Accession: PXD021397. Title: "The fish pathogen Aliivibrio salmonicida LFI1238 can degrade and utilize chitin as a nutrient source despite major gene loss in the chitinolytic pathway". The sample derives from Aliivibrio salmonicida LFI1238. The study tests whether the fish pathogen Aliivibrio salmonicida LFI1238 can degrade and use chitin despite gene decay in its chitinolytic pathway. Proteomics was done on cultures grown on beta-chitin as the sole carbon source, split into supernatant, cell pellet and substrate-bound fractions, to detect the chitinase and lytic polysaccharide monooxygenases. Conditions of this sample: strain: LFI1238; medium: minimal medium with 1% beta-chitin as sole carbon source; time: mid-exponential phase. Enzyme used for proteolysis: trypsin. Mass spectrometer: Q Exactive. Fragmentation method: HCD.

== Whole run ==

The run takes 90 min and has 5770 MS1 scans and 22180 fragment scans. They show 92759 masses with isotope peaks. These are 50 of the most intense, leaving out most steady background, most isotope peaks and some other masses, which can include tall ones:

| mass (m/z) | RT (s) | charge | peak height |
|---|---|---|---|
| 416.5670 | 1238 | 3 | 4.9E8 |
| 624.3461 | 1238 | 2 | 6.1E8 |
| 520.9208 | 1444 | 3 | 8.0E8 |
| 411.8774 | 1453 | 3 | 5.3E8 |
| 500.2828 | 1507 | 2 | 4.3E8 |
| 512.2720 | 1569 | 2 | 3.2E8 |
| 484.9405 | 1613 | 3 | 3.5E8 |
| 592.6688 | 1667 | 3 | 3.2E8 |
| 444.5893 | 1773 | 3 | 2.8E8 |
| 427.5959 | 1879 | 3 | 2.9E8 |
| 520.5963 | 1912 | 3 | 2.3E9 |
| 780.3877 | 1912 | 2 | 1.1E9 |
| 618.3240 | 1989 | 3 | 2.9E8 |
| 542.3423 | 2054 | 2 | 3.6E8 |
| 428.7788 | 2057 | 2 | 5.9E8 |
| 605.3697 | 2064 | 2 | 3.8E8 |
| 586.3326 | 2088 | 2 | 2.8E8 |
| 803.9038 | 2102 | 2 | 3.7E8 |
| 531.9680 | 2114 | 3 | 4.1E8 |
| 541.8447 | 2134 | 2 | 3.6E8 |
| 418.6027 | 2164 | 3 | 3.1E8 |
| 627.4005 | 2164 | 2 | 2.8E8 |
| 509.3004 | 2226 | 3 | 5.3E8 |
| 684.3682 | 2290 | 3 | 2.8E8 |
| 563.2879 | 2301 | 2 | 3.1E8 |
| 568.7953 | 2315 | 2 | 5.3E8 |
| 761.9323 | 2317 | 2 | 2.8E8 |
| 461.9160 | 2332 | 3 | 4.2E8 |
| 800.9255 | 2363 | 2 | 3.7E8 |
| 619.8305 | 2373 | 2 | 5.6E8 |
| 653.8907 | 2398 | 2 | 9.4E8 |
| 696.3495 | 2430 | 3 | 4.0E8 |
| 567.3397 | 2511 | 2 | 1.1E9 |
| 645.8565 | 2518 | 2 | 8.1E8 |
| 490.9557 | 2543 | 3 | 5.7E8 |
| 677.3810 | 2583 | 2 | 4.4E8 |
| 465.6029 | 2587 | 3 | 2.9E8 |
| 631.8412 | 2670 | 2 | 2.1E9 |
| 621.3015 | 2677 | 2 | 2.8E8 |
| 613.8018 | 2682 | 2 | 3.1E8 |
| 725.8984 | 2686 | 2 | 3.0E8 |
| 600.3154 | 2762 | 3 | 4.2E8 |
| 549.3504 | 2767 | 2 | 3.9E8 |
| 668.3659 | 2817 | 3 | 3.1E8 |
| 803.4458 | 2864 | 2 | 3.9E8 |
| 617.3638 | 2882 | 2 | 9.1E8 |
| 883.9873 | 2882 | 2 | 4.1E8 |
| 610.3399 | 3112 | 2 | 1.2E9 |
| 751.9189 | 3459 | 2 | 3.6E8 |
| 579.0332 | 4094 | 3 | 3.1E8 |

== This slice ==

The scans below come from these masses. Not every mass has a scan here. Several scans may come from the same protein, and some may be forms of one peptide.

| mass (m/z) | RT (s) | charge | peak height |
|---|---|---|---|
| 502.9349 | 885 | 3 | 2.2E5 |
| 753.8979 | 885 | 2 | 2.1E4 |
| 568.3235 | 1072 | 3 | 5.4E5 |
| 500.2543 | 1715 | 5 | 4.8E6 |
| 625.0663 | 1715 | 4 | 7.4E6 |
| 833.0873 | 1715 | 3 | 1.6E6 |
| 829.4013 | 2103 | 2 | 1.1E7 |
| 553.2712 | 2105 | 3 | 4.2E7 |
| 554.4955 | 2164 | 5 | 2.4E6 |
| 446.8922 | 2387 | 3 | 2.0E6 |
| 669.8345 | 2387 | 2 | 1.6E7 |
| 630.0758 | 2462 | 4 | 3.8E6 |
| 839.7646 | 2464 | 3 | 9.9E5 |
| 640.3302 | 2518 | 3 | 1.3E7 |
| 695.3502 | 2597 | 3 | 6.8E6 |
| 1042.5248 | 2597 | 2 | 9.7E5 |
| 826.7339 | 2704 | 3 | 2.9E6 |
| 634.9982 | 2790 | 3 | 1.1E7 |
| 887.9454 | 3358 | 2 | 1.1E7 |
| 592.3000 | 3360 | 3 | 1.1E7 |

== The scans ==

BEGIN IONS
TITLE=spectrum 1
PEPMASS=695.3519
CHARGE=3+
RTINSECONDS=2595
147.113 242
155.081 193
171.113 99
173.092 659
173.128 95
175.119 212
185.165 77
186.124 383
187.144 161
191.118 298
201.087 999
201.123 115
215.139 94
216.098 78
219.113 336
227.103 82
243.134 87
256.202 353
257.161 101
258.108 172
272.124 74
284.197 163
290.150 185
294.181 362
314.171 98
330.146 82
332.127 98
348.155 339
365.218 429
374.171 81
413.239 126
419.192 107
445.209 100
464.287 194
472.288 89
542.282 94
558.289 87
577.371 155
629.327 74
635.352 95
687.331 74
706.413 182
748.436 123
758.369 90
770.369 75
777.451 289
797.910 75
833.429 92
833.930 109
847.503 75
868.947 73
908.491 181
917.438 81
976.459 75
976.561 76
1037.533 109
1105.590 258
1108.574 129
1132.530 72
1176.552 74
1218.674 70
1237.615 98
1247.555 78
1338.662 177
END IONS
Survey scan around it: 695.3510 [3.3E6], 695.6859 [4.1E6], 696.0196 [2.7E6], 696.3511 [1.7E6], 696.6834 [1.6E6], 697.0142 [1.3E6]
Best candidate: AEFAAAGKTEAEMAELVAFK
Confidence: 0.99
Source protein: Glucose-6-phosphate isomerase (pgi, B6ELK8)
Annotated peaks: y1+ (147.113), internal VA (171.113), a2+ (173.092), internal GK (186.124), internal FA-CO (191.118), b2+ (201.087), internal EL-CO (215.139), internal FA (219.113), internal EL (243.134), internal AGK (257.161), internal LVA (284.197), internal FAA (290.150), y2+ (294.181), internal AEL (314.171), b3-H2O+ (330.146), internal AEM (332.127), b3+ (348.155), y3+ (365.218), internal AELV (413.239), b4+ (419.192), internal MAEL (445.209), y4+ (464.287), y5+ (577.371), y6+ (706.413), y7+ (777.451), y15++ (797.910), y16++ (833.429), y16++ iso1 (833.930), y17++ (868.947), y8+ (908.491), y9+ (1037.533), y10+ (1108.574), b12+ (1176.552), y11+ (1237.615), y12+ (1338.662)

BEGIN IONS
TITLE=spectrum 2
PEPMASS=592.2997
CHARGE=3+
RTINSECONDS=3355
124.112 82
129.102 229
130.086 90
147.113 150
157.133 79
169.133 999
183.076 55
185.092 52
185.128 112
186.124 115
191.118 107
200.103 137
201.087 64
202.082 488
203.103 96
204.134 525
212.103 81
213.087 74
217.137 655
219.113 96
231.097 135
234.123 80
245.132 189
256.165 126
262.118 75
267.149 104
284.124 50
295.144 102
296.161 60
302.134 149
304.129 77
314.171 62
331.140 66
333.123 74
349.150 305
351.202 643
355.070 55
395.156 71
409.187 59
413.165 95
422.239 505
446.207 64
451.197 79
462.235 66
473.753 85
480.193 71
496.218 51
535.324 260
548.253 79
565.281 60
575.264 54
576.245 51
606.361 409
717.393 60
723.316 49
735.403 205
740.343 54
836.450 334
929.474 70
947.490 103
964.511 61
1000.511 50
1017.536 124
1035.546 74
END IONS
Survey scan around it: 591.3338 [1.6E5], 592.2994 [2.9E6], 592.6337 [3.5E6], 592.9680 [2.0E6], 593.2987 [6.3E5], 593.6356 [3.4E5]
Best candidate: LMSNFFAQTEALAFGK
Confidence: 0.99
Source protein: Glucose-6-phosphate isomerase (pgi, B6ELK8)
Annotated peaks: y1-H2O+ (129.102), y1-NH3+ (130.086), y1+ (147.113), internal AL-CO (157.133), internal EA-H2O (183.076), internal AL (185.128), y2-H2O+ (186.124), internal FA-CO (191.118), internal AQ (200.103), internal EA (201.087), internal SN (202.082), internal TE-CO (203.103), y2+ (204.134), internal TE-H2O (213.087), a2+ (217.137), internal FA (219.113), internal TE (231.097), internal NF-CO (234.123), b2+ (245.132), internal ALA (256.165), internal NF (262.118), internal FF-CO (267.149), internal TEA-H2O (284.124), internal FF (295.144), internal EAL-H2O (296.161), internal TEA (302.134), internal EAL (314.171), internal SNF-H2O (331.140), internal MSN (333.123), internal SNF (349.150), y3+ (351.202), internal NFF (409.187), y4+ (422.239), b4+ (446.207), y9-H2O++ (473.753), internal MSNF (480.193), internal SNFF (496.218), y5+ (535.324), b5-H2O+ (575.264), b5-NH3+ (576.245), y6+ (606.361), y7-H2O+ (717.393), b6-NH3+ (723.316), y7+ (735.403), b6+ (740.343), y8+ (836.450), y9-NH3+ (947.490), y9+ (964.511), y10-H2O+ (1017.536), y10+ (1035.546)

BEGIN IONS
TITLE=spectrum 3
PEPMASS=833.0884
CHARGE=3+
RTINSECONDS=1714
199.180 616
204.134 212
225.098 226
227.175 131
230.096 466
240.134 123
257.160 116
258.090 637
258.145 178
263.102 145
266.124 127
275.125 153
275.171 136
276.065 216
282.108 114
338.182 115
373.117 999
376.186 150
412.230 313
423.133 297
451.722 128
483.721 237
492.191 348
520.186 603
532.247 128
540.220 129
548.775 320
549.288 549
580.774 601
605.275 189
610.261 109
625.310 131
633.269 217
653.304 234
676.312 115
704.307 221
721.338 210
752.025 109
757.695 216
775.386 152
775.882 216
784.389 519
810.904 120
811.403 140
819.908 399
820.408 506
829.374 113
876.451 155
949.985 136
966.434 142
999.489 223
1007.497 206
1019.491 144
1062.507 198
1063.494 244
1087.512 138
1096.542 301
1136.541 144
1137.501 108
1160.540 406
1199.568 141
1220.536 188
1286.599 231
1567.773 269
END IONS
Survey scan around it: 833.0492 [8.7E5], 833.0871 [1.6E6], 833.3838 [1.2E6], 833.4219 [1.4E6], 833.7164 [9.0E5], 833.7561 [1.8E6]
Best candidate: LIPC[Carbamidomethyl]DFIAPAISHNQVGDHHQK
Confidence: 0.99
Source protein: Glucose-6-phosphate isomerase (pgi, B6ELK8)
Annotated peaks: a2+ (199.180), b2+ (227.175), internal APA (240.134), y2-H2O+ (257.160), y2-NH3+ (258.145), y2+ (275.171), internal ISH (338.182), internal PC[Carbamidomethyl]D (373.117), internal DFI (376.186), y3+ (412.230), internal C[Carbamidomethyl]DF (423.133), internal PC[Carbamidomethyl]DF (520.186), y4+ (549.288), internal PC[Carbamidomethyl]DFI (633.269), y6-NH3+ (704.307), y6+ (721.338), y20+++ (757.695), y14-NH3++ (775.882), y14++ (784.389), y15-H2O++ (810.904), y15-H2O++ iso1 (811.403), y15++ (819.908), y7+ (820.408), y16++ (876.451), y17++ (949.985), y18++ (1007.497), y9+ (1062.507), y19++ (1087.512), y10+ (1199.568), y11+ (1286.599), y14+ (1567.773)

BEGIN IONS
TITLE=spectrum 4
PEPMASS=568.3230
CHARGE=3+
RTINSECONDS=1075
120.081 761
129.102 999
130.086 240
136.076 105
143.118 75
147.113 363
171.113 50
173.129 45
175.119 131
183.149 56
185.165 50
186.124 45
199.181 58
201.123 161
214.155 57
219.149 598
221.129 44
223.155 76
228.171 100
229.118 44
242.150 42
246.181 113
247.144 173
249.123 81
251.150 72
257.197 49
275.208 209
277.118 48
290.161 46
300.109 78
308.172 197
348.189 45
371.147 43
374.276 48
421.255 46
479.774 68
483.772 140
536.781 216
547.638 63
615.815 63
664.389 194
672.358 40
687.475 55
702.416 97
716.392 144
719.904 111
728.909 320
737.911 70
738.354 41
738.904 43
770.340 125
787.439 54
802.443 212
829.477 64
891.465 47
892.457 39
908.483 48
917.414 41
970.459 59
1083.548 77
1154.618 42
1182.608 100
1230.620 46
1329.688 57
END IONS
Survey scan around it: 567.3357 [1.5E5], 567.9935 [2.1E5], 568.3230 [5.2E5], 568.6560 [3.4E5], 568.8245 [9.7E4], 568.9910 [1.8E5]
Best candidate: VFEGN[Deamidated]RPTNSILVKK
Confidence: 0.55
Not ruled out: VFEGNRPTN[Deamidated]SILVKK 0.40
The site of the modification is ambiguous.
Source protein: Glucose-6-phosphate isomerase (pgi, B6ELK8)
Annotated peaks, taking the likeliest candidate: imm. F (120.081), y1-H2O+ (129.102), y1-NH3+ (130.086), y1+ (147.113), internal SI-CO (173.129), internal SI (201.123), a2+ (219.149), internal VK (228.171), b2+ (247.144), internal FE-CO (249.123), y2-H2O+ (257.197), y2+ (275.208), internal FE (277.118), a3+ (348.189), y3+ (374.276), y12++ (664.389), y6+ (687.475), y13-H2O++ (719.904), y13++ (728.909), y14++ (802.443), b12+ (1329.688)

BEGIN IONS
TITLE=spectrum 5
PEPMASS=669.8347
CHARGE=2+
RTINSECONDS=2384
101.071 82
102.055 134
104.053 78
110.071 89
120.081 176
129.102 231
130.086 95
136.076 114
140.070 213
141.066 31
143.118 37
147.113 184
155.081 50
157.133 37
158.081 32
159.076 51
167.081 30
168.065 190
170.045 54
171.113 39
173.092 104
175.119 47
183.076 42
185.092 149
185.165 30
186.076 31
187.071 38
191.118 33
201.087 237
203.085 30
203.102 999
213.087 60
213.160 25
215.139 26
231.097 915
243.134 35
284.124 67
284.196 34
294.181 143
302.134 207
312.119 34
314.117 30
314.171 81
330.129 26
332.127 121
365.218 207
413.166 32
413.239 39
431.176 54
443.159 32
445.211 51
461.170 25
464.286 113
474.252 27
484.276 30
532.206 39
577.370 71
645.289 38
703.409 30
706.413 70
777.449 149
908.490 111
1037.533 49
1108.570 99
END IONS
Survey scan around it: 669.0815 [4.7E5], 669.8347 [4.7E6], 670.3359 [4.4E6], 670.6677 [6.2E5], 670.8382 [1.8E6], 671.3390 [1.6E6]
Relative to scan 1, the neutral mass is about 745.38 Da lighter. Shared peaks include scan 1's y3+, y4+, y5+, y6+, y7+, y8+, y9+ and y10+. Shifted by that mass: scan 1's b12+ to 431.176 (b4+ here).
Best candidate: TEAEMAELVAFK
Confidence: 0.99
Source protein: Glucose-6-phosphate isomerase (pgi, B6ELK8)
Annotated peaks: imm. E (102.055), imm. M (104.053), imm. F (120.081), y1-H2O+ (129.102), y1-NH3+ (130.086), internal VA-CO (143.118), y1+ (147.113), internal VA (171.113), internal EA-CO (173.092), internal EA-H2O (183.076), internal LV-CO (185.165), internal EA (201.087), internal MA (203.085), a2+ (203.102), b2-H2O+ (213.087), internal LV (213.160), internal EL-CO (215.139), b2+ (231.097), internal EL (243.134), b3-H2O+ (284.124), internal LVA (284.196), y2+ (294.181), b3+ (302.134), internal EAE-H2O (312.119), internal AEM-H2O (314.117), internal AEL (314.171), internal EAE (330.129), internal AEM (332.127), y3+ (365.218), b4-H2O+ (413.166), internal AELV (413.239), b4+ (431.176), internal MAEL (445.211), internal EAEM (461.170), y4+ (464.286), y5+ (577.370), y6+ (706.413), y7+ (777.449), y8+ (908.490), y9+ (1037.533), y10+ (1108.570)

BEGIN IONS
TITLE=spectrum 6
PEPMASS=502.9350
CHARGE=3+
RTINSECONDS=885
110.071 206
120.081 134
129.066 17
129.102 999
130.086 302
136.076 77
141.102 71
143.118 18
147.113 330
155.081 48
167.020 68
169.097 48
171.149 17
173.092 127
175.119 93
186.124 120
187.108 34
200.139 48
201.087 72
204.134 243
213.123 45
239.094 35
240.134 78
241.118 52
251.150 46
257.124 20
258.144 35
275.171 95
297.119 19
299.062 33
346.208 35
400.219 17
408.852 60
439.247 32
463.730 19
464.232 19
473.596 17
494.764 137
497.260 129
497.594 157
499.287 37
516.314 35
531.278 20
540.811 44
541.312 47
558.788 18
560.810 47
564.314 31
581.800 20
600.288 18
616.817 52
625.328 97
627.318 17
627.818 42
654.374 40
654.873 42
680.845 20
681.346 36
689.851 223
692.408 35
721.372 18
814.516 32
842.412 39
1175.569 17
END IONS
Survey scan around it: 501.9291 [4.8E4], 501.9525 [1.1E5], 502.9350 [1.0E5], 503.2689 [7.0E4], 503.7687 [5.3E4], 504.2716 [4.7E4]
Best candidate: KEETVRAEFAAAGK
Confidence: 0.99
Source protein: Glucose-6-phosphate isomerase (pgi, B6ELK8)
Annotated peaks: imm. F (120.081), y1-H2O+ (129.102), y1-NH3+ (130.086), y1+ (147.113), y2-H2O+ (186.124), y2-NH3+ (187.108), y2+ (204.134), b2-H2O+ (240.134), b2-NH3+ (241.118), b2+ (258.144), y3+ (275.171), y4+ (346.208), y5-NH3+ (400.219), b8-NH3++ (463.730), b8-NH3++ iso1 (464.232), parent-NH3+++ (497.260), parent-NH3+++ iso1 (497.594), y11++ (560.810), y6+ (564.314), b11++ (616.817), y12++ (625.328), b13++ (680.845), y13++ (689.851)

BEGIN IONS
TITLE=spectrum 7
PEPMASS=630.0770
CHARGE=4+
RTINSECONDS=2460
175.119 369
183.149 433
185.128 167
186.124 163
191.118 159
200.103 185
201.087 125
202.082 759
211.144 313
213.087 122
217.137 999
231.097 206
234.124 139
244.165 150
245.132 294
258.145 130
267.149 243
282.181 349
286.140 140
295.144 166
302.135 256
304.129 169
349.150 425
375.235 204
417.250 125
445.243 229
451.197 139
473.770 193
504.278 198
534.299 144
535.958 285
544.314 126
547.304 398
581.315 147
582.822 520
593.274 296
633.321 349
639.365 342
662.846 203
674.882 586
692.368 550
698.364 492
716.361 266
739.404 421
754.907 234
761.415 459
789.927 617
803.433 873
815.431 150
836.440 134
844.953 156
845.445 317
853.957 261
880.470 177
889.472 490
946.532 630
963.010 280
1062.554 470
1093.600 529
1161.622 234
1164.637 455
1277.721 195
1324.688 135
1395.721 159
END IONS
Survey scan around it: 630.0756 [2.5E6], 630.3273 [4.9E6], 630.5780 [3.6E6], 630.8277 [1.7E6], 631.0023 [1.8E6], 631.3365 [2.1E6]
Relative to scan 2, this peptide measures about 742.40 Da heavier. Recurring here: scan 2's b2+. Shifted by that mass: that scan's y2+ to 946.532 (y8+ here), y3+ to 1093.600 (y9+ here), y4+ to 1164.637 (y10+ here), y5+ to 1277.721 (y11+ here).
Best candidate: LMSNFFAQTEALAFGKKEETVR
Confidence: 0.99
Source protein: Glucose-6-phosphate isomerase (pgi, B6ELK8)
Annotated peaks: y1+ (175.119), internal AL (185.128), internal GK (186.124), internal AQ (200.103), internal EA (201.087), internal SN (202.082), internal TE-H2O (213.087), a2+ (217.137), internal TE (231.097), b2+ (245.132), internal KE (258.145), internal FF-CO (267.149), internal FF (295.144), internal TEA (302.135), internal SNF (349.150), y3+ (375.235), y8++ (473.770), y4+ (504.278), y9++ (547.304), y10++ (582.822), b5+ (593.274), y5+ (633.321), y11++ (639.365), y12++ (674.882), y13++ (739.404), y6+ (761.415), y14++ (789.927), y15-H2O++ (844.953), y15-NH3++ (845.445), y15++ (853.957), y16-H2O++ (880.470), y16++ (889.472), y8+ (946.532), y17++ (963.010), y9+ (1093.600), y10+ (1164.637), y11+ (1277.721)
Likely co-fragmented peptide: DGIPLAYVGDVVGTGSSRK (3+), giving b3+ (286.140), y5+ (534.299), y7+ (692.368), y11+ (1062.554), y12+ (1161.622), y13+ (1324.688), y14+ (1395.721)

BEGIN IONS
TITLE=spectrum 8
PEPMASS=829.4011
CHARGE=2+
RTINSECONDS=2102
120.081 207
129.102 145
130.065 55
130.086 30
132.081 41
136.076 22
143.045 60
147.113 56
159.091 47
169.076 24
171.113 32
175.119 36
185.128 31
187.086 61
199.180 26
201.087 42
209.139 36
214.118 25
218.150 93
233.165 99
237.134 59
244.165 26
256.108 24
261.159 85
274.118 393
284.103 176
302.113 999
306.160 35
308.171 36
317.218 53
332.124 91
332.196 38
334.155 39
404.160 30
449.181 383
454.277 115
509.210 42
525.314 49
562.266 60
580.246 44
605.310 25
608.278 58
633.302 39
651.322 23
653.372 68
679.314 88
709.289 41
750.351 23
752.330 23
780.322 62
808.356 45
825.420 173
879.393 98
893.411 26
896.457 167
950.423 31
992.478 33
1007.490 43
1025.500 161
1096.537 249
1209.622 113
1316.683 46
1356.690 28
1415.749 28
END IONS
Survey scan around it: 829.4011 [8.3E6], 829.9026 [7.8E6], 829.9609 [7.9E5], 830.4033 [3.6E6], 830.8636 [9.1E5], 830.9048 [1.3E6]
Best candidate: DWFLAEAGDQAHVAK
Confidence: 0.99
Source protein: Glucose-6-phosphate isomerase (pgi, B6ELK8)
Annotated peaks: imm. F (120.081), y1-H2O+ (129.102), y1-NH3+ (130.086), y1+ (147.113), imm. W (159.091), internal VA (171.113), internal LA (185.128), internal AE (201.087), internal HV-CO (209.139), y2+ (218.150), internal FL-CO (233.165), internal HV (237.134), internal FL (261.159), a2+ (274.118), b2-H2O+ (284.103), b2+ (302.113), internal WF-CO (306.160), internal AHV (308.171), y3+ (317.218), internal FLA (332.196), internal WF (334.155), b3+ (449.181), y4+ (454.277), y5+ (525.314), b4+ (562.266), y12++ (605.310), b5+ (633.302), y6+ (653.372), y8+ (825.420), y9+ (896.457), y10-H2O+ (1007.490), y10+ (1025.500), y11+ (1096.537), y12+ (1209.622), y13+ (1356.690)

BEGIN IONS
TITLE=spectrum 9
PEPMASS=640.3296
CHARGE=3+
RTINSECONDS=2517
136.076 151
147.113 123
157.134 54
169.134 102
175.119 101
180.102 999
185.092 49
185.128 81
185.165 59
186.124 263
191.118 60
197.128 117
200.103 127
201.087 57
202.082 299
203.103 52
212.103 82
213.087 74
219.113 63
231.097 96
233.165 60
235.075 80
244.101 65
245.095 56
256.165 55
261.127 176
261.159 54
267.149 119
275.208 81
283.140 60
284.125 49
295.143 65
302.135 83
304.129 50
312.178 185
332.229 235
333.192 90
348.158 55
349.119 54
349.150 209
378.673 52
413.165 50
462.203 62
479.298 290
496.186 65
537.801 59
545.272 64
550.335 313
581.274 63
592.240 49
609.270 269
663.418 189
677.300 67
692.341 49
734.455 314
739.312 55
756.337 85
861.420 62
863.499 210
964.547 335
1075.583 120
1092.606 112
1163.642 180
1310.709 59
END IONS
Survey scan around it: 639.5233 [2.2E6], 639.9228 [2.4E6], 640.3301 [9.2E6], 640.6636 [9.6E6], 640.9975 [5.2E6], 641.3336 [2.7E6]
Best candidate: LM[Oxidation]SNFFAQTEALAFGKK
Confidence: 0.99
Source protein: Glucose-6-phosphate isomerase (pgi, B6ELK8)
Annotated peaks: y1+ (147.113), internal AL-CO (157.134), internal AL (185.128), internal GK (186.124), internal FA-CO (191.118), b2-CH4SO+ (197.128), internal AQ (200.103), internal EA (201.087), internal SN (202.082), internal TE-CO (203.103), internal TE-H2O (213.087), internal FA (219.113), internal TE (231.097), internal M[Oxidation]S (235.075), internal ALA (256.165), b2+ (261.127), internal FF-CO (267.149), y2+ (275.208), internal TEA-H2O (284.125), internal FF (295.143), internal TEA (302.135), y3+ (332.229), internal FGK (333.192), b3+ (348.158), internal M[Oxidation]SN (349.119), internal SNF (349.150), b4+ (462.203), y4+ (479.298), internal M[Oxidation]SNF (496.186), y10-H2O++ (537.801), b5-CH4SO+ (545.272), y5+ (550.335), a5+ (581.274), b5-NH3+ (592.240), b5+ (609.270), y6+ (663.418), b6-CH4SO+ (692.341), y7+ (734.455), b6-NH3+ (739.312), b6+ (756.337), y8+ (863.499), y9+ (964.547), y10-NH3+ (1075.583), y10+ (1092.606), y11+ (1163.642), y12+ (1310.709)

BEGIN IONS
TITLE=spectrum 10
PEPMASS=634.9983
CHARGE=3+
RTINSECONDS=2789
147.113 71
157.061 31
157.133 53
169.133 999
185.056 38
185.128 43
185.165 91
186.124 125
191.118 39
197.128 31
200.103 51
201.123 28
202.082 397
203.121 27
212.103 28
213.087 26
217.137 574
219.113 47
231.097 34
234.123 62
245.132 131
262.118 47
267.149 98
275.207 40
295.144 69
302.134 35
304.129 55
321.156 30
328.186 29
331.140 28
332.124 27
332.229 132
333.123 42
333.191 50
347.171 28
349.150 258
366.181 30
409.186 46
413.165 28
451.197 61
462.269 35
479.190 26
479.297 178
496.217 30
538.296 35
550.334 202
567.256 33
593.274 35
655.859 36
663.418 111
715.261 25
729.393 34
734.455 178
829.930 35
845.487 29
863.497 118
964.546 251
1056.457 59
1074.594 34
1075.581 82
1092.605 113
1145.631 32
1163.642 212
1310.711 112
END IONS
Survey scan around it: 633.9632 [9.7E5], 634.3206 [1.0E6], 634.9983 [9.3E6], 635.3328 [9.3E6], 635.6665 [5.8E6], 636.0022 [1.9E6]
Compared with scan 9, this peptide measures about 15.99 Da lighter. Shared peaks include that scan's y5+, y6+, y7+, y8+, y9+, y10+, y11+ and y12+. Moved by the same mass: that scan's b2+ to 245.132, b5+ to 593.274.
Best candidate: LMSNFFAQTEALAFGKK
Confidence: 0.99
Source protein: Glucose-6-phosphate isomerase (pgi, B6ELK8)
Annotated peaks: y1+ (147.113), internal AL-CO (157.133), internal AL (185.128), internal GK (186.124), internal FA-CO (191.118), internal AQ (200.103), internal SN (202.082), internal TE-H2O (213.087), a2+ (217.137), internal FA (219.113), internal TE (231.097), internal NF-CO (234.123), b2+ (245.132), internal NF (262.118), internal FF-CO (267.149), y2+ (275.207), internal FF (295.144), internal TEA (302.134), internal SNF-H2O (331.140), y3+ (332.229), internal MSN (333.123), internal FGK (333.191), internal FAQ (347.171), internal SNF (349.150), internal FFA (366.181), internal NFF (409.186), y4-NH3+ (462.269), y4+ (479.297), internal SNFF (496.217), y10-NH3++ (538.296), y5+ (550.334), b5+ (593.274), y12++ (655.859), y6+ (663.418), y13++ (729.393), y7+ (734.455), y15++ (829.930), y8-H2O+ (845.487), y8+ (863.497), y9+ (964.546), y10-H2O+ (1074.594), y10-NH3+ (1075.581), y10+ (1092.605), y11-H2O+ (1145.631), y11+ (1163.642), y12+ (1310.711)

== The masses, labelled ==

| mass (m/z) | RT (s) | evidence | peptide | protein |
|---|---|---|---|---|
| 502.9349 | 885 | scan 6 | KEETVRAEFAAAGK | pgi |
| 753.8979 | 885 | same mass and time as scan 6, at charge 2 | KEETVRAEFAAAGK | pgi |
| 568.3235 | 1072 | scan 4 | VFEGN[Deamidated]RPTNSILVKK (site uncertain) | pgi |
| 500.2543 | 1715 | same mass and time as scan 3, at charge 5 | LIPC[Carbamidomethyl]DFIAPAISHNQVGDHHQK | pgi |
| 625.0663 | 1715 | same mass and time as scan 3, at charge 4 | LIPC[Carbamidomethyl]DFIAPAISHNQVGDHHQK | pgi |
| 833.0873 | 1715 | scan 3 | LIPC[Carbamidomethyl]DFIAPAISHNQVGDHHQK | pgi |
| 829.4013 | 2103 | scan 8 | DWFLAEAGDQAHVAK | pgi |
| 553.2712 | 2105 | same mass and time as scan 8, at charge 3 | DWFLAEAGDQAHVAK | pgi |
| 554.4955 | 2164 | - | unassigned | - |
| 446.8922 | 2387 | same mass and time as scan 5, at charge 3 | TEAEMAELVAFK | pgi |
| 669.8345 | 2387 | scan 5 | TEAEMAELVAFK | pgi |
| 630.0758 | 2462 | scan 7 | LMSNFFAQTEALAFGKKEETVR | pgi |
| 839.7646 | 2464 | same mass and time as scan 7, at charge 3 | LMSNFFAQTEALAFGKKEETVR | pgi |
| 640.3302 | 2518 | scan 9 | LM[Oxidation]SNFFAQTEALAFGKK | pgi |
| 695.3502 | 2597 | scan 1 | AEFAAAGKTEAEMAELVAFK | pgi |
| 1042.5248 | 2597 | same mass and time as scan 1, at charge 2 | AEFAAAGKTEAEMAELVAFK | pgi |
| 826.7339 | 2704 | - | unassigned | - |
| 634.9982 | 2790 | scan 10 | LMSNFFAQTEALAFGKK | pgi |
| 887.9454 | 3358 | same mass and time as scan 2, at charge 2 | LMSNFFAQTEALAFGK | pgi |
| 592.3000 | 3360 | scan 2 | LMSNFFAQTEALAFGK | pgi |

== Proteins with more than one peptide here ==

- Scans 1, 2, 3, 4, 5, 6, 7, 8, 9 and 10: 9 peptides of Glucose-6-phosphate isomerase (pgi, B6ELK8). These scans cover residues 225-239 and 399-477 of its 550 residues.